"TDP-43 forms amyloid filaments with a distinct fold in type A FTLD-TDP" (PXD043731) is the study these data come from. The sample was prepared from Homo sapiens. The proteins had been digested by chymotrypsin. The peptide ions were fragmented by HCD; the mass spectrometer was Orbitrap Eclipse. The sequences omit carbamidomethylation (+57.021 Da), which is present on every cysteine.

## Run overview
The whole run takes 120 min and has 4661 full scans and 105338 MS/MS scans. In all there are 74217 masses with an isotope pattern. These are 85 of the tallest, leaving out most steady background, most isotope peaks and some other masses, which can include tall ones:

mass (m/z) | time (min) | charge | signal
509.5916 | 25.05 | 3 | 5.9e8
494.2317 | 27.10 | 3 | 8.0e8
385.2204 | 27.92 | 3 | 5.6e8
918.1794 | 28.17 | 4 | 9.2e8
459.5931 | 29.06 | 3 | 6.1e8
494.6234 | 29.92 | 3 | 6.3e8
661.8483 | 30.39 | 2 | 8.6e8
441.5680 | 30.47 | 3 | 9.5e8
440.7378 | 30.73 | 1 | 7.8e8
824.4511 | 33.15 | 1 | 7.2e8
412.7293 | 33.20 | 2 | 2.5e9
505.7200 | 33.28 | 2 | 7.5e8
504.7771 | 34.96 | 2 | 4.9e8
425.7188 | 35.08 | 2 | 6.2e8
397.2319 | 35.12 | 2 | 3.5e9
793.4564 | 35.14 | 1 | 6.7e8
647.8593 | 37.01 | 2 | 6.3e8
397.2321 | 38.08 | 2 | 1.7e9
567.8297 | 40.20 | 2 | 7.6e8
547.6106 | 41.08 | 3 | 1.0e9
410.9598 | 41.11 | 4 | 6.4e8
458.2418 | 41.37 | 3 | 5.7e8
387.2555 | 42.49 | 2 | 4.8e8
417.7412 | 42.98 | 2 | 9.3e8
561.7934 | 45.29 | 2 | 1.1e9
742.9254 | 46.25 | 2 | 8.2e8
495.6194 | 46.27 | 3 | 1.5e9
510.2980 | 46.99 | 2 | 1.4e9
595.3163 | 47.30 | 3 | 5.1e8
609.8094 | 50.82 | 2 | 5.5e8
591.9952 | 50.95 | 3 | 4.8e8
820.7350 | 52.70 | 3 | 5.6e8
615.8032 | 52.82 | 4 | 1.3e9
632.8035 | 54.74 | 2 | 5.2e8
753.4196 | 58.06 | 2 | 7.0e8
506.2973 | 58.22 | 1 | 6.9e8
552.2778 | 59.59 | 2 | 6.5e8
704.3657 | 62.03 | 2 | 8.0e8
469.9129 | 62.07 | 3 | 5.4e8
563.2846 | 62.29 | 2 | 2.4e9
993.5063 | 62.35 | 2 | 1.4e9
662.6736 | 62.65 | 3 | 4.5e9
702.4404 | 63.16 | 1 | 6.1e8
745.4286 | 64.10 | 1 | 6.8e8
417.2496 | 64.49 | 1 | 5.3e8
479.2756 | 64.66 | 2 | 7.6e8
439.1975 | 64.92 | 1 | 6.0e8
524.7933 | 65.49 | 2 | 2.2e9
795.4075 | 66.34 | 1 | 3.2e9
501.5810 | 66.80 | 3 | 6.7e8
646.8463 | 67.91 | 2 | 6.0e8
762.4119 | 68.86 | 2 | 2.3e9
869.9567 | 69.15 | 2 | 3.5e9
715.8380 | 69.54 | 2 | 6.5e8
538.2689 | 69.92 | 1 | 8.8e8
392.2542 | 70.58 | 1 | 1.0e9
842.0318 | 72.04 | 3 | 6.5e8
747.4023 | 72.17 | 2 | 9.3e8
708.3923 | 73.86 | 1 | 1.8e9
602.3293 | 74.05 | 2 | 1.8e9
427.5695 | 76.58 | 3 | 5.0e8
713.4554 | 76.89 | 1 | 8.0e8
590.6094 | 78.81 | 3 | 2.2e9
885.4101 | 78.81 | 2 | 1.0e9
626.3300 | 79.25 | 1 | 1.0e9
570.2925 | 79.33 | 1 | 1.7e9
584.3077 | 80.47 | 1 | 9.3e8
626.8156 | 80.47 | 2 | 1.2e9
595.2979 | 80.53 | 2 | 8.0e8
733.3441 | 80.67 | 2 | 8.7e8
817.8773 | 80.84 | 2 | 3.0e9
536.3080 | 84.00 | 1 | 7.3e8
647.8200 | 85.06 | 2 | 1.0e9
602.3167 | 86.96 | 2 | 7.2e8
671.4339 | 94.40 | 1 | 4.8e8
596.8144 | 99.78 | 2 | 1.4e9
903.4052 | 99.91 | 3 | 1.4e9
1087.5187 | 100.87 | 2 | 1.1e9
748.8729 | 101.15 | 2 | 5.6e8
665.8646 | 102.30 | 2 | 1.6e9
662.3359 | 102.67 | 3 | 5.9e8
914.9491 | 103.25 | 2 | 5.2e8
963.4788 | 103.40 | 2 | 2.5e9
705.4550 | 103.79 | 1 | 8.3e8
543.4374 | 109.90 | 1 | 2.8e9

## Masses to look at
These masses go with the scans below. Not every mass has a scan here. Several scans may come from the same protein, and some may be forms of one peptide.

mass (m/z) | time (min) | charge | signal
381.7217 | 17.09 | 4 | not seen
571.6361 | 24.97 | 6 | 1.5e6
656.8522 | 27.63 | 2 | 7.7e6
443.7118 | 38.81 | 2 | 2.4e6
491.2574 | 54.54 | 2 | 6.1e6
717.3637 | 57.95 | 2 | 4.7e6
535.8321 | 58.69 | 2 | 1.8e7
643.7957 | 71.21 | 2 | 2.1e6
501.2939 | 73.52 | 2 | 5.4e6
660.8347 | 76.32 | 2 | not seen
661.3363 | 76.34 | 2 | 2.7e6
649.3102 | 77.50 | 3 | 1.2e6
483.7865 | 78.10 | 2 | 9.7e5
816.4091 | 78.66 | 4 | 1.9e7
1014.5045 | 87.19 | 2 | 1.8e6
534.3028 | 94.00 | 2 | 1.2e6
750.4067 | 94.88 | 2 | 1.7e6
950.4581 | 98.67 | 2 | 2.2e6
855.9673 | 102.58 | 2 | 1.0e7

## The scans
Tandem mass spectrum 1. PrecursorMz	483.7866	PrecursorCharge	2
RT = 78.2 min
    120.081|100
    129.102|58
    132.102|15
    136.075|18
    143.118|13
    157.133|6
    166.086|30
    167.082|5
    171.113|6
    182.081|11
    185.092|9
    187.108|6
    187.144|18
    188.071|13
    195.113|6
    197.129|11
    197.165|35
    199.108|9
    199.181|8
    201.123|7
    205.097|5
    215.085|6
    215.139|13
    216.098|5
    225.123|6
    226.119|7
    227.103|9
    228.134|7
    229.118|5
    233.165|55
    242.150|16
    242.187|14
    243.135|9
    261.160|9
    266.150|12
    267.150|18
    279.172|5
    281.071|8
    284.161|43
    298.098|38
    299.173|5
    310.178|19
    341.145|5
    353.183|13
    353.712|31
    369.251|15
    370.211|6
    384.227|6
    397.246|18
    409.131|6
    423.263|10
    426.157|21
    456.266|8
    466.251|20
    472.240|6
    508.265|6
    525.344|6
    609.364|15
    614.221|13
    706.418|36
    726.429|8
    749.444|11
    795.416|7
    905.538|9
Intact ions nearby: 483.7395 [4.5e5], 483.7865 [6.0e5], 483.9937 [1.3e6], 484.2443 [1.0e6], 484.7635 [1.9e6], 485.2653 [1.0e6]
Peak labels: 120.081 immonium F, 136.075 immonium Y, 182.081 y1, 233.165 a2, 261.160 b2, 266.150 internal PSV-H2O, 284.161 internal PSV, 310.178 y2, 353.712 y6²⁺, 397.246 internal PSVI, 423.263 y3, 525.344 internal PSVIK, 609.364 y5, 706.418 y6
Sequence: IFPSVIKY [99%]
Source protein: E3 ubiquitin-protein ligase UBR1 (UBR1, Q8IWV7)

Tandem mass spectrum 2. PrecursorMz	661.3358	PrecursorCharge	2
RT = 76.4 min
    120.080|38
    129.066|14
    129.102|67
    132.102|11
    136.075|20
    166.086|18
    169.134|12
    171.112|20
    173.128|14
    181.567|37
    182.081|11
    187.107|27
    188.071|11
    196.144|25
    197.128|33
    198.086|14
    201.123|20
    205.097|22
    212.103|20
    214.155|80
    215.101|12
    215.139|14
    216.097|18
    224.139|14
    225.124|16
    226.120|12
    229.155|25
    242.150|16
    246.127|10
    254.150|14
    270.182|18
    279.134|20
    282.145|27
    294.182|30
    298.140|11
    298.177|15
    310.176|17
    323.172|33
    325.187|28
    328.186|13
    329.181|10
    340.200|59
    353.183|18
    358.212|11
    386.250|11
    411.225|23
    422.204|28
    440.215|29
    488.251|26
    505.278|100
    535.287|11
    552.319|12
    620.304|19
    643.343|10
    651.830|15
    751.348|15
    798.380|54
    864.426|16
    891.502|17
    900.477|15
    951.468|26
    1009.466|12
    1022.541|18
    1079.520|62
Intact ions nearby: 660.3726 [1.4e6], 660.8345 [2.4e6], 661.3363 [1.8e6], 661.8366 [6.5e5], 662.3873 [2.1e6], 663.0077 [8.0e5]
Peak labels: 120.080 immonium F, 129.066 internal GA, 166.086 y1, 171.112 internal IG, 173.128 internal SL-CO, 198.086 internal GAS-H2O, 201.123 internal SL, 212.103 internal PN, 214.155 a2, 216.097 internal GAS, 224.139 b2-H2O, 225.124 b2-NH3, 242.150 b2, 282.145 b3-NH3, 294.182 y2, 329.181 internal IGAS, 340.200 internal PNK, 353.183 b4-NH3, 440.215 b5-NH3, 488.251 y4-NH3, 505.278 y4, 552.319 b6-H2O, 620.304 y5, 651.830 precursor-H2O²⁺, 751.348 y6, 798.380 b8-H2O, 864.426 y7, 951.468 y8, 1079.520 y10
Sequence: QIGASLMDPNKF as its M+1 isotope [99%]
Source protein: E3 ubiquitin-protein ligase UBR1 (UBR1, Q8IWV7)

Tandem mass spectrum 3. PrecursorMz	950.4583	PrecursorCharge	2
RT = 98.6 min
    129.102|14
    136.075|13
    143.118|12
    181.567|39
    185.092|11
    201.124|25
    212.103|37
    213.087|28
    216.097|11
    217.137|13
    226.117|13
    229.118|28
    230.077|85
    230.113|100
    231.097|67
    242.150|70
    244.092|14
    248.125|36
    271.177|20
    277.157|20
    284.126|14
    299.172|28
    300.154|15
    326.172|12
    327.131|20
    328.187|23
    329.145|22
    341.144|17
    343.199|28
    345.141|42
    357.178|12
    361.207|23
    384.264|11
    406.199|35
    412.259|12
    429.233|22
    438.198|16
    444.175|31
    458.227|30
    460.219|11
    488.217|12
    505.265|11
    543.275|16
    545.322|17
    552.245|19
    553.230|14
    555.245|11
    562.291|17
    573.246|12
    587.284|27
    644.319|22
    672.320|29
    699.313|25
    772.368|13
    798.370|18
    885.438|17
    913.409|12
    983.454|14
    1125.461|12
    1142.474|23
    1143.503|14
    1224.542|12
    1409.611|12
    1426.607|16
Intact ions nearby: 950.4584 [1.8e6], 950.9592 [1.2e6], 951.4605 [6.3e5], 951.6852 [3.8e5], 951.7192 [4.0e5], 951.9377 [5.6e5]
Peak labels: 230.077 b2, 230.113 y2-H2O, 231.097 y2-NH3, 242.150 internal AGI, 248.125 y2, 299.172 internal GAGI, 327.131 internal DPN, 329.145 b3, 341.144 internal NPE, 343.199 y3-H2O, 361.207 y3, 438.198 internal PNPE, 444.175 b4, 488.217 internal PENF, 552.245 internal PNPEN, 587.284 internal PENFV, 699.313 internal PNPENF, 1125.461 b10-NH3, 1142.474 b10, 1409.611 b14-NH3, 1426.607 b14
Sequence: DNVDPNPENFVGAGIIQT [90%]
Source protein: AP-2 complex subunit alpha-1 (AP2A1, O95782)

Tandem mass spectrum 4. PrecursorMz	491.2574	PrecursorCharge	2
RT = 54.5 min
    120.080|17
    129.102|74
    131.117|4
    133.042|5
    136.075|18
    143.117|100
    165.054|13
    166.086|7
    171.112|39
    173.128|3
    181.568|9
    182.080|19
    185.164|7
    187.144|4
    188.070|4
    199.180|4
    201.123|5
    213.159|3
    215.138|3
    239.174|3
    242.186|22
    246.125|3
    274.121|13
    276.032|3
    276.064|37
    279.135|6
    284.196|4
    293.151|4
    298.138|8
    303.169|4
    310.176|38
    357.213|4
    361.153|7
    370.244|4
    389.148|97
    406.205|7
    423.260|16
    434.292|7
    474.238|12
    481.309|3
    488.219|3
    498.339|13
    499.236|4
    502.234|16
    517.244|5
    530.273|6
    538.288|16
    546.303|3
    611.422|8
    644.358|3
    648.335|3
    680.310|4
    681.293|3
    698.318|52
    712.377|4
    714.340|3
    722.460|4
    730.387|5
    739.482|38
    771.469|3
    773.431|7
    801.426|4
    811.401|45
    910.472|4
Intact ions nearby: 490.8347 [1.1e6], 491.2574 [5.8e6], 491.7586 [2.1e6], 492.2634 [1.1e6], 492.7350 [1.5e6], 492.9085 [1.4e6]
Peak labels: 133.042 immonium C(cam), 136.075 immonium Y, 143.117 a2, 171.112 b2, 182.080 y1, 185.164 internal VI-CO, 213.159 internal VI, 242.186 internal LK, 246.125 internal IC-CO, 274.121 internal IC, 276.064 internal CD, 284.196 b3, 293.151 y2-NH3, 310.176 y2, 357.213 internal DLK, 389.148 internal ICD, 406.205 y6²⁺, 423.260 y3, 488.219 internal VICD, 502.234 internal ICDL, 517.244 internal CDLK, 538.288 y4, 680.310 y5-H2O, 681.293 y5-NH3, 698.318 y5, 811.401 y6, 910.472 y7
Sequence: AVICDLKY [99%]
Source protein: E3 ubiquitin-protein ligase UBR1 (UBR1, Q8IWV7)

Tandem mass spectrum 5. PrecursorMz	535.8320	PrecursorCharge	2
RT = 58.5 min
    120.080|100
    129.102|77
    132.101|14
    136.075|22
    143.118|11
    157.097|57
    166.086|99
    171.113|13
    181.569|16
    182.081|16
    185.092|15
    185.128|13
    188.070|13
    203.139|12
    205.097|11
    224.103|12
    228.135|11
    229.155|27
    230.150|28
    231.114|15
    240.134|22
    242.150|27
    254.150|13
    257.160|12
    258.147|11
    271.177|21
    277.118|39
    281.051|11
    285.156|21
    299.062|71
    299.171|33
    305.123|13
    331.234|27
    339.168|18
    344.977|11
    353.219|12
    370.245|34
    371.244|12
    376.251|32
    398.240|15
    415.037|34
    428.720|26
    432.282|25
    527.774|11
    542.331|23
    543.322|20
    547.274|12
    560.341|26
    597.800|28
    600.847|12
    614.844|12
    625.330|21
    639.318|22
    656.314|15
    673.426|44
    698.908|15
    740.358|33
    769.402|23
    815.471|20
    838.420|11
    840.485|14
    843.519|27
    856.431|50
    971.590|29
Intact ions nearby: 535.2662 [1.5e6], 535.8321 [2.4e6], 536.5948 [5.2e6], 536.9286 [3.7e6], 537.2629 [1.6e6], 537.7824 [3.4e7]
Peak labels: 129.102 a2, 132.101 y1, 157.097 b2, 185.128 y2-H2O, 203.139 y2, 228.135 b3, 242.150 internal AGI, 257.160 a4, 285.156 b4, 299.171 internal GAGI, 331.234 y3, 370.245 a5, 398.240 b5, 432.282 y4, 542.331 y5-H2O, 560.341 y5, 673.426 y6, 971.590 y10
Sequence: VGAGIIQTKAL [99%]
Source protein: AP-2 complex subunit alpha-1 (AP2A1, O95782)

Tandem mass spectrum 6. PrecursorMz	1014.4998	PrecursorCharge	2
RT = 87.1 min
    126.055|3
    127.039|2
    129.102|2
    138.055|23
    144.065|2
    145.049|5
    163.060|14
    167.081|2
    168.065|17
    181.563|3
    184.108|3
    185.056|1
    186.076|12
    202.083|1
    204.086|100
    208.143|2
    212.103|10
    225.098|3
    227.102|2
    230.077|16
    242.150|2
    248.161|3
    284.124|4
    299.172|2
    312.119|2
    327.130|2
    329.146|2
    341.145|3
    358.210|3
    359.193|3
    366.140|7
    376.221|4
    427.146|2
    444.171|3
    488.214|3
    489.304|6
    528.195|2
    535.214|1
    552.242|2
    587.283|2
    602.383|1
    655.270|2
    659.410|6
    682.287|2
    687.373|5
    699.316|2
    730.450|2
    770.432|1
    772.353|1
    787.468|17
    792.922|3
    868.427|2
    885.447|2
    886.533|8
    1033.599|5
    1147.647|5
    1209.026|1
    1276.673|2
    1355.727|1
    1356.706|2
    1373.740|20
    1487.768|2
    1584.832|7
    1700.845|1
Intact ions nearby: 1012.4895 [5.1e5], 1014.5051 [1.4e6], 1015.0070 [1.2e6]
Against scan 3, the neutral mass is about 128.08 Da heavier. Shared peaks include that scan's b2, b3 and b4.
Peak labels: 129.102 y1-H2O, 202.083 a2, 230.077 b2, 242.150 internal AGI, 248.161 y2, 299.172 internal GAGI, 312.119 b3-NH3, 327.130 internal DPN, 329.146 b3, 341.145 internal NPE, 358.210 y3-H2O, 359.193 y3-NH3, 376.221 y3, 427.146 b4-NH3, 444.171 b4, 488.214 internal PENF, 489.304 y4, 552.242 internal PNPEN, 587.283 internal PENFV, 602.383 y5, 655.270 b6, 659.410 y6, 687.373 y13²⁺, 730.450 y7, 770.432 y8-NH3, 787.468 y8, 792.922 y15²⁺, 886.533 y9, 1033.599 y10, 1147.647 y11, 1276.673 y12, 1355.727 y13-H2O, 1356.706 y13-NH3, 1373.740 y13, 1487.768 y14, 1584.832 y15
Sequence: DNVDPNPENFVGAGIIQTK [90%]
Source protein: AP-2 complex subunit alpha-1 (AP2A1, O95782)

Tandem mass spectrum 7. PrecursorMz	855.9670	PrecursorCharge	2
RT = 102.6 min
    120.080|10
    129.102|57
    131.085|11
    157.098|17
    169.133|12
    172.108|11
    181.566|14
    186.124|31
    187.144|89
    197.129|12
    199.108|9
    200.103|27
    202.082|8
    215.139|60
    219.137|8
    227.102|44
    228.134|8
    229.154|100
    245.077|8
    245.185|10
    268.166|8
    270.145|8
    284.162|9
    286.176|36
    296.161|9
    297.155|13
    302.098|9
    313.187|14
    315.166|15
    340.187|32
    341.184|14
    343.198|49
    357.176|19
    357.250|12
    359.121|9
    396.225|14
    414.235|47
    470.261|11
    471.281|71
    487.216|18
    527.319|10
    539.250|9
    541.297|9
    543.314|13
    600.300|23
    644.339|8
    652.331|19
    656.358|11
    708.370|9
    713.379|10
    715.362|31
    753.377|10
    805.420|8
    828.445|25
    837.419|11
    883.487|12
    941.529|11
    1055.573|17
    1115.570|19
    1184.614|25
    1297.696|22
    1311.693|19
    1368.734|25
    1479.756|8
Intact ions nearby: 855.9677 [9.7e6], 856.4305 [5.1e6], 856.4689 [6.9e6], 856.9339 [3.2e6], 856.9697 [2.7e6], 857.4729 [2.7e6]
Peak labels: 172.108 internal QA-CO, 186.124 internal GK, 187.144 a2, 197.129 b2-H2O, 200.103 internal QA, 215.139 b2, 228.134 internal NL, 229.154 y2, 245.077 internal DE, 297.155 internal EGK-H2O, 302.098 internal GDE, 313.187 internal IQA, 315.166 internal EGK, 343.198 b3, 357.176 internal IEN, 357.250 y3, 359.121 internal GDEG, 396.225 b4-H2O, 414.235 b4, 470.261 internal IENL, 527.319 b5, 543.314 y5, 656.358 b6, 715.362 y7, 753.377 b7-NH3, 828.445 y8, 883.487 b8, 941.529 y9, 1055.573 y10, 1184.614 y11, 1297.696 y12, 1368.734 y13, 1479.756 y14-NH3
Sequence: TIQAIENLLGDEGKPL [99%]
Source protein: E3 ubiquitin-protein ligase UBR1 (UBR1, Q8IWV7)

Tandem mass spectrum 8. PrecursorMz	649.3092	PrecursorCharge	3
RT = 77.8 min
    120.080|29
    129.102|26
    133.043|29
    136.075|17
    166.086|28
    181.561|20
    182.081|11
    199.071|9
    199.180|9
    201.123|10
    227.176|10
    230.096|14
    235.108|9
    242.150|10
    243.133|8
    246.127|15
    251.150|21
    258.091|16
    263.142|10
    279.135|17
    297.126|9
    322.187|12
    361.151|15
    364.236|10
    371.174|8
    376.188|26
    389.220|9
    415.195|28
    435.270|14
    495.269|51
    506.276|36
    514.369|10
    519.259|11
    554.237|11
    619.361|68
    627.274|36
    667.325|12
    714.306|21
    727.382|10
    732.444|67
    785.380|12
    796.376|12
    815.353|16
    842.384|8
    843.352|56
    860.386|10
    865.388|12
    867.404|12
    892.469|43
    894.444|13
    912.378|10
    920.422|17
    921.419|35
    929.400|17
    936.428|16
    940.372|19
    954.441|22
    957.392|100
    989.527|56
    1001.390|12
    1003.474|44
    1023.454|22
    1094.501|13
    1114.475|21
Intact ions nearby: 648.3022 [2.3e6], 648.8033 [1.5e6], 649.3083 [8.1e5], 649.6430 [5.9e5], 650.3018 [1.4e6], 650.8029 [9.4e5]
Peak labels: 133.043 immonium C(cam), 199.180 internal LI-CO, 201.123 internal IS, 227.176 internal LI, 230.096 internal PC-CO, 258.091 internal PC, 263.142 y2, 371.174 internal PCL, 415.195 b3, 495.269 y8²⁺, 506.276 y4, 619.361 y5, 627.274 b5, 714.306 b6, 732.444 y6, 815.353 a7, 842.384 b14²⁺, 843.352 b7, 892.469 y7, 929.400 a8, 940.372 b8-NH3, 957.392 b8, 989.527 y8
Sequence: REEPDSENPCLISRLM [99%]
Source protein: E3 ubiquitin-protein ligase UBR1 (UBR1, Q8IWV7)

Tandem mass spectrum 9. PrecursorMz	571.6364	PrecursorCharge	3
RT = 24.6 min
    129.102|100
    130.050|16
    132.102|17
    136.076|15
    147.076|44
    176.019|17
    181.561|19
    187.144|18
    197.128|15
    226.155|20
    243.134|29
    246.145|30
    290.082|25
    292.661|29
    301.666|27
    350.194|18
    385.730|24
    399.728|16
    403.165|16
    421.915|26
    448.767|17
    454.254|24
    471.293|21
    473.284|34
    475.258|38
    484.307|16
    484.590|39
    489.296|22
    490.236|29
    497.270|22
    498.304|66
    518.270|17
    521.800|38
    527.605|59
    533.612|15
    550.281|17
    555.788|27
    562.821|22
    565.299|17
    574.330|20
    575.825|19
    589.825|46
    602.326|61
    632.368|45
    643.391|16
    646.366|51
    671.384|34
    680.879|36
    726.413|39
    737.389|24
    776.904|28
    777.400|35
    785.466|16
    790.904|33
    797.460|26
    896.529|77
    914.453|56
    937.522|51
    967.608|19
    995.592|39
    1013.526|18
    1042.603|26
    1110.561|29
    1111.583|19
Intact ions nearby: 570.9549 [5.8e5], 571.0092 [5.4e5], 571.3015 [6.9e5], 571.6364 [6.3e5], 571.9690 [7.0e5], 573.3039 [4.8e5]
Peak labels: 132.102 y1, 243.134 y2-H2O, 292.661 b5-H2O²⁺, 301.666 b5²⁺, 350.194 b6²⁺, 399.728 b7²⁺, 403.165 y3-H2O, 473.284 b4, 555.788 y9²⁺, 565.299 precursor-H2O³⁺, 574.330 a5, 589.825 b10²⁺, 602.326 b5, 646.366 b11²⁺, 790.904 b13²⁺, 914.453 y7, 1013.526 y8
Sequence: RTSKEPVSRHLCEL as its M+1 isotope [99%]
Source protein: AP-2 complex subunit alpha-1 (AP2A1, O95782)

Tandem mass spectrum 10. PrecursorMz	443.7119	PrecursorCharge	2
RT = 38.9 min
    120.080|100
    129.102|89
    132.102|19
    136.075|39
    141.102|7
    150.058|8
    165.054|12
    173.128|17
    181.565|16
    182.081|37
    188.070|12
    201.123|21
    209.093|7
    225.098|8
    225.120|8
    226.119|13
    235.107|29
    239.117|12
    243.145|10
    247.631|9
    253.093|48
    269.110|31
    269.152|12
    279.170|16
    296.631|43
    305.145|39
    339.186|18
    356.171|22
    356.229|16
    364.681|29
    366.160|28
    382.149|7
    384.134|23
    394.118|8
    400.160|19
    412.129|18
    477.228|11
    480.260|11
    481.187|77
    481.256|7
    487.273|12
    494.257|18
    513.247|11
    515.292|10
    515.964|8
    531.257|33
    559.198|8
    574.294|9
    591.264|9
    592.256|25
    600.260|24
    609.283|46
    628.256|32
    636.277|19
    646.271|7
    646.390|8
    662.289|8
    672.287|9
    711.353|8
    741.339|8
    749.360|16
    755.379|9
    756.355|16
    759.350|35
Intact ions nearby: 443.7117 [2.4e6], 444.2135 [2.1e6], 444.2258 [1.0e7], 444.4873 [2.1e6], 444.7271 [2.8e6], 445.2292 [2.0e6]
Peak labels: 136.075 immonium Y, 182.081 y1, 269.110 y2, 356.171 b3-H2O, 382.149 y3-H2O, 400.160 y3, 487.273 b4, 513.247 y4, 755.379 y6
Sequence: MNKIMSY [85%]
Source protein: E3 ubiquitin-protein ligase UBR1 (UBR1, Q8IWV7)
Likely also present: KPMHDFL, charge 2, m/z 444.23; its peaks: 132.102 y1, 279.170 y2, 494.257 b4, 531.257 y4, 609.283 b5, 756.355 b6, 759.350 y6

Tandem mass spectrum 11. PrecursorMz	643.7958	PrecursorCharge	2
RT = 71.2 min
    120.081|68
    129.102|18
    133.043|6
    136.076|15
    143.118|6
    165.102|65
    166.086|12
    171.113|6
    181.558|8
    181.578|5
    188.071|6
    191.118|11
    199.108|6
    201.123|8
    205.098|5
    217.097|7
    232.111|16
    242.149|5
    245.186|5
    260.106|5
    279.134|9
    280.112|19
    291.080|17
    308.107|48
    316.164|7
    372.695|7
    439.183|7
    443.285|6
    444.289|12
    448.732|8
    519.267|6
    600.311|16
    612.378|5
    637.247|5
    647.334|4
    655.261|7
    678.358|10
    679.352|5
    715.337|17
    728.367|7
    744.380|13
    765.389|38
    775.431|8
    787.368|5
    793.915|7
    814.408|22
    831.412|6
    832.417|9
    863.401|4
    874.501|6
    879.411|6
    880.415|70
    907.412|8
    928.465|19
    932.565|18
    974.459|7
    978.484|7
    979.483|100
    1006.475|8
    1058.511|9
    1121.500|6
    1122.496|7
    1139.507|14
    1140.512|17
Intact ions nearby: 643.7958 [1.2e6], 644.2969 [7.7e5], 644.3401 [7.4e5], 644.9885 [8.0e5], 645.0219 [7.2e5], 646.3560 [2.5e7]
Peak labels: 120.081 immonium F, 133.043 immonium C(cam), 143.118 internal AV-CO, 166.086 y1, 171.113 internal AV, 232.111 internal CV-CO, 260.106 internal CV, 280.112 a2, 308.107 b2, 678.358 y6, 765.389 y7, 879.411 a8, 880.415 y8, 907.412 b8, 978.484 a9, 979.483 y9, 1006.475 b9, 1121.500 b10, 1122.496 y10-NH3, 1139.507 y10, 1140.512 y10 13C
Sequence: FCVDSARAVDF [99%]
Source protein: Secretory carrier-associated membrane protein 1 (SCAMP1, O15126)

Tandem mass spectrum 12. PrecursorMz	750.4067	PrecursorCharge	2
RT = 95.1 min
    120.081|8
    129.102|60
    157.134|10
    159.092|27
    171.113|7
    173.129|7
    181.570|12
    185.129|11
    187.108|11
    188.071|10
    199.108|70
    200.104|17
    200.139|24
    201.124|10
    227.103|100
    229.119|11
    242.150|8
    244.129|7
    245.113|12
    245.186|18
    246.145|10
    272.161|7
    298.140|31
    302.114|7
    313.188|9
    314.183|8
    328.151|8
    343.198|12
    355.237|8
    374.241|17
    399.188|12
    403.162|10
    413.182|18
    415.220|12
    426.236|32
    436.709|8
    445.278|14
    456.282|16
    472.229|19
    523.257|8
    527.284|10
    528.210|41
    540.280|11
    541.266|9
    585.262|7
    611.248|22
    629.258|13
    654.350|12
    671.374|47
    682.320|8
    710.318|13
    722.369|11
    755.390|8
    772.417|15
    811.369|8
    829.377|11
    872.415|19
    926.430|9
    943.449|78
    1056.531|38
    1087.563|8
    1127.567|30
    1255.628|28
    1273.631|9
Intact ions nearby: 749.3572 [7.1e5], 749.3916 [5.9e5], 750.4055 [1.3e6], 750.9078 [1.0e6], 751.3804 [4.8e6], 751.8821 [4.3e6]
Peak labels: 245.186 y2, 313.188 internal LAQ, 355.237 y3-H2O, 426.236 b4-NH3, 436.709 b8²⁺, 472.229 b9²⁺, 872.415 b8, 926.430 b9-NH3, 943.449 b9, 1056.531 b10, 1127.567 b11, 1255.628 b12
Sequence: KINSENADALAQLL [90%]
Source protein: E3 ubiquitin-protein ligase UBR1 (UBR1, Q8IWV7)

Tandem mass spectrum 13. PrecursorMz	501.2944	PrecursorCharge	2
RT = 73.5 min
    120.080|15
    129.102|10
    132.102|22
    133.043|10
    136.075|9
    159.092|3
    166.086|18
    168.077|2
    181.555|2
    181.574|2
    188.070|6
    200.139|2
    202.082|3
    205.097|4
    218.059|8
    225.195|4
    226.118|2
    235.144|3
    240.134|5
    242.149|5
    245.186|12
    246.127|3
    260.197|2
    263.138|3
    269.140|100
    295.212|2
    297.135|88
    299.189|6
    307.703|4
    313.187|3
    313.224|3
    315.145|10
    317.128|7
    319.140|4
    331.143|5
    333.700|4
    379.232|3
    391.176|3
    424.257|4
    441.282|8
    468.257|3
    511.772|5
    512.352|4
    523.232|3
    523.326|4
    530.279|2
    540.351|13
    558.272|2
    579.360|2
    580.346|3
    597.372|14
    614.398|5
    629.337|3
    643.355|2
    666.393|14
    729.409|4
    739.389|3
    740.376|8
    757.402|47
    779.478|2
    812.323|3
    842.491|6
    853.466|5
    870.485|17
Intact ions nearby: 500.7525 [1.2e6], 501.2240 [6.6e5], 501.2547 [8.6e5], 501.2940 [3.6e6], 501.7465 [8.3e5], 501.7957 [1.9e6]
Peak labels: 132.102 y1, 133.043 immonium C(cam), 200.139 b2, 245.186 y2, 295.212 b3-H2O, 299.189 b6²⁺, 313.187 internal ALQ, 313.224 b3, 317.128 internal VGC, 331.143 internal GCL, 424.257 b4-NH3, 441.282 b4, 512.352 a5, 523.326 b5-NH3, 540.351 b5, 579.360 b6-H2O, 580.346 b6-NH3, 597.372 b6, 729.409 a7, 739.389 b7-H2O, 740.376 b7-NH3, 757.402 b7, 842.491 a8, 853.466 b8-NH3, 870.485 b8
Sequence: KALQVGCLL [99%]
Source protein: AP-2 complex subunit alpha-1 (AP2A1, O95782)

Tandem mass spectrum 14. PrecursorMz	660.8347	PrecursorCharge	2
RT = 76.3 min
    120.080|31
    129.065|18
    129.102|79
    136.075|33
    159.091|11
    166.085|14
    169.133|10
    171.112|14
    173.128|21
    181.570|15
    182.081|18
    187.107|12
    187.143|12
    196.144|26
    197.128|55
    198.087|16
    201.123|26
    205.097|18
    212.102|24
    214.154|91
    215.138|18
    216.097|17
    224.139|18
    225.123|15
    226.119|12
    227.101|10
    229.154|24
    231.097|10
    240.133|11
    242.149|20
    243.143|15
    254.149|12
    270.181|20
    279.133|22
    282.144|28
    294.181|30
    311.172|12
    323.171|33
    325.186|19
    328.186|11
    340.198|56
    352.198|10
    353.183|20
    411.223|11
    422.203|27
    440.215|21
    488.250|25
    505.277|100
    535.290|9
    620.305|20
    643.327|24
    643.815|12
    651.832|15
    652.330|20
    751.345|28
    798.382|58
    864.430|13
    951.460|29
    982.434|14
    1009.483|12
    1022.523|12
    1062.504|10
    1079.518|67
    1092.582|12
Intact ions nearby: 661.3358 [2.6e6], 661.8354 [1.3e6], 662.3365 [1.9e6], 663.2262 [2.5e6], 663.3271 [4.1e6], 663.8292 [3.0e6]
Peak labels: 120.080 immonium F, 129.065 internal GA, 166.085 y1, 171.112 internal IG, 173.128 internal SL-CO, 198.087 internal GAS-H2O, 201.123 internal SL, 212.102 internal PN, 214.154 a2, 216.097 internal GAS, 224.139 b2-H2O, 225.123 b2-NH3, 242.149 b2, 243.143 internal NK, 282.144 b3-NH3, 294.181 y2, 340.198 internal PNK, 352.198 b4-H2O, 353.183 b4-NH3, 440.215 b5-NH3, 488.250 y4-NH3, 505.277 y4, 620.305 y5, 651.832 precursor-H2O²⁺, 652.330 precursor-H2O²⁺ 13C, 751.345 y6, 798.382 b8-H2O, 864.430 y7, 951.460 y8, 1009.483 b10-H2O, 1079.518 y10
Sequence: QIGASLMDPNKF [99%]
Source protein: E3 ubiquitin-protein ligase UBR1 (UBR1, Q8IWV7)

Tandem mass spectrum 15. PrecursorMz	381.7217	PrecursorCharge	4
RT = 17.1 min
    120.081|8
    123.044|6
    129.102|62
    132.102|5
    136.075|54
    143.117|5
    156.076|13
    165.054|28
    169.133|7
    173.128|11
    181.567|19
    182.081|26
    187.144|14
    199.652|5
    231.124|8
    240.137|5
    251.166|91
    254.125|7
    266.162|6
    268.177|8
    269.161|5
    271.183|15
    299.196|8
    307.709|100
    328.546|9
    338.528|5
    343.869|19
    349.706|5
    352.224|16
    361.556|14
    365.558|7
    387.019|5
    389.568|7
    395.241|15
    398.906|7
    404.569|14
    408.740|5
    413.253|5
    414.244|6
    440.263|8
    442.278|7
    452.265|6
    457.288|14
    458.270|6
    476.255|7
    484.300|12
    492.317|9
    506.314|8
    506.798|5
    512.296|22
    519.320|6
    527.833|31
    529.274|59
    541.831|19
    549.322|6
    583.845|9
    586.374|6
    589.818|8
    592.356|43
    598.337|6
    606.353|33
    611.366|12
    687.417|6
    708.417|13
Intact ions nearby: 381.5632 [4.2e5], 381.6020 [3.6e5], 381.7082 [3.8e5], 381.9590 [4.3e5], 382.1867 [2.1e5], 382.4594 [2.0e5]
Peak labels: 132.102 y1, 187.144 a2, 269.161 y2, 408.740 b7²⁺, 506.798 b9²⁺, 512.296 y4, 611.366 y5, 687.417 b6, 708.417 y6
Sequence: TLRTSKEPVSRHL [90%]
Source protein: AP-2 complex subunit alpha-1 (AP2A1, O95782)

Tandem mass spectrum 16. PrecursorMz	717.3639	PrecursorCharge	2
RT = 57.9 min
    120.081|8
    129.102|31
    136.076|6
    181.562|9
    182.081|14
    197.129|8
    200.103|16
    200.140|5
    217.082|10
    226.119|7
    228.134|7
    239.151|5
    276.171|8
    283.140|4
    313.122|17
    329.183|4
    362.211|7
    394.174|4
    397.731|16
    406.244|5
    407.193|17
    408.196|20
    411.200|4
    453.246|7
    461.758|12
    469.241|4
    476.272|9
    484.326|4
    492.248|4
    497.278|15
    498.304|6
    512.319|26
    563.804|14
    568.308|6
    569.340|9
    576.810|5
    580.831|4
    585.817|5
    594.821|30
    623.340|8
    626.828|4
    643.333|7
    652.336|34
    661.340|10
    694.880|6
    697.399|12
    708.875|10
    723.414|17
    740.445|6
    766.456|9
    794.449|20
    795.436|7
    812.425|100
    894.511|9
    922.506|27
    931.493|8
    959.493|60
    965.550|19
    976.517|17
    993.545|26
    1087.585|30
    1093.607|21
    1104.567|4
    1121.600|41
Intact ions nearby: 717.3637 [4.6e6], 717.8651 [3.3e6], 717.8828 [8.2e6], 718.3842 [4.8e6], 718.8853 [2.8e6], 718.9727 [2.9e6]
Peak labels: 136.076 immonium Y, 182.081 y1, 283.140 internal PNA, 313.122 y2, 362.211 b6²⁺, 397.731 b7²⁺, 411.200 internal PNAQ, 453.246 b8-NH3²⁺, 461.758 b8²⁺, 484.326 a4, 497.278 b9²⁺, 512.319 b4, 626.828 b11²⁺, 723.414 b6, 766.456 a7, 794.449 b7, 894.511 a8, 922.506 b8, 965.550 a9, 976.517 b9-NH3, 993.545 b9, 1093.607 a10, 1104.567 b10-NH3, 1121.600 b10
Sequence: LRLEPNAQAQMY [99%]
Source protein: AP-2 complex subunit alpha-1 (AP2A1, O95782)

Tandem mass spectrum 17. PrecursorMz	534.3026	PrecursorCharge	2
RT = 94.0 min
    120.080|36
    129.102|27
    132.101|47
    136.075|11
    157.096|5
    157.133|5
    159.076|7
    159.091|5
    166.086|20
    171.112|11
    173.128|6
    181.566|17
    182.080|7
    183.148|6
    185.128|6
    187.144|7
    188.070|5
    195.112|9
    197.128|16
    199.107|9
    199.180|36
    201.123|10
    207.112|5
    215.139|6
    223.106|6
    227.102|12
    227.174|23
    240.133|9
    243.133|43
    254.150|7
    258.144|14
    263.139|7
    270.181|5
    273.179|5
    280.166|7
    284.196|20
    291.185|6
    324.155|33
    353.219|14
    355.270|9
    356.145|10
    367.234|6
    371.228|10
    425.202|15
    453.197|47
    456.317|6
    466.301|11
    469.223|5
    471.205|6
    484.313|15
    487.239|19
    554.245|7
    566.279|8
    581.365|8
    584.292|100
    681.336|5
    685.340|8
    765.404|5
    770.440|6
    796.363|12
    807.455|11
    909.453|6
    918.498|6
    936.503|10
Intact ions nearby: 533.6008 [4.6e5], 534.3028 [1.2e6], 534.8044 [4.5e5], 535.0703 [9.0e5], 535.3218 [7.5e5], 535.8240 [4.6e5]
Peak labels: 129.102 internal GV-CO, 132.101 y1, 157.096 internal GV, 171.112 internal LG, 173.128 internal VT-CO, 195.112 internal PP, 199.107 internal TP, 199.180 a2, 201.123 internal VT, 227.102 internal PE, 227.174 b2, 240.133 internal GVT-H2O, 243.133 y2-H2O, 258.144 internal GVT, 270.181 internal LGV, 284.196 b3, 324.155 internal PPE, 356.145 internal PEE, 371.228 internal LGVT, 425.202 internal TPPE, 453.197 internal PPEE, 456.317 a5, 466.301 b5-H2O, 484.313 b5, 487.239 y4, 566.279 y5-H2O, 581.365 b6, 584.292 y5, 685.340 y6, 807.455 b8, 918.498 b9-H2O, 936.503 b9
Sequence: LLGVTPPEEL [99%]
Source protein: E3 ubiquitin-protein ligase UBR1 (UBR1, Q8IWV7)

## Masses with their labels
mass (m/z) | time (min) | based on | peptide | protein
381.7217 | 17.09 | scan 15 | TLRTSKEPVSRHL | AP2A1
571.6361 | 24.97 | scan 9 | RTSKEPVSRHLCEL as its M+1 isotope | AP2A1
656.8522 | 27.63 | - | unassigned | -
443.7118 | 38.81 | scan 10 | MNKIMSY | UBR1
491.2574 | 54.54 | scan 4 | AVICDLKY | UBR1
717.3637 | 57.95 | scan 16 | LRLEPNAQAQMY | AP2A1
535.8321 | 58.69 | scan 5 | VGAGIIQTKAL | AP2A1
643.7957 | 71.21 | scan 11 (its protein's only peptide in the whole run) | FCVDSARAVDF | SCAMP1 (rests on one peptide)
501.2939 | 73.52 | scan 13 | KALQVGCLL | AP2A1
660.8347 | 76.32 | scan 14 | QIGASLMDPNKF | UBR1
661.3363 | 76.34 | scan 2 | QIGASLMDPNKF as its M+1 isotope | UBR1
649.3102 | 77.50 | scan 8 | REEPDSENPCLISRLM | UBR1
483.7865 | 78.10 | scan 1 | IFPSVIKY | UBR1
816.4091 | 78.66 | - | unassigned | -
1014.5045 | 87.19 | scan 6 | DNVDPNPENFVGAGIIQTK | AP2A1
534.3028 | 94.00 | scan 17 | LLGVTPPEEL | UBR1
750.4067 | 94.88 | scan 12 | KINSENADALAQLL | UBR1
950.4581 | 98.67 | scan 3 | DNVDPNPENFVGAGIIQT | AP2A1
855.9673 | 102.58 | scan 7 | TIQAIENLLGDEGKPL | UBR1

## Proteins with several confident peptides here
- Scans 1, 2, 4, 7, 8, 10, 12, 14 and 17: 8 peptides of E3 ubiquitin-protein ligase UBR1 (UBR1, Q8IWV7). These scans cover residues 193-200, 321-327, 341-356, 474-481, 696-707, 1217-1230, 1328-1343 and 1519-1528 of its 1749 residues.
- Scans 3, 5, 6, 9, 13, 15 and 16: 7 peptides of AP-2 complex subunit alpha-1 (AP2A1, O95782). These scans cover residues 917-954 and 957-972 of its 977 residues.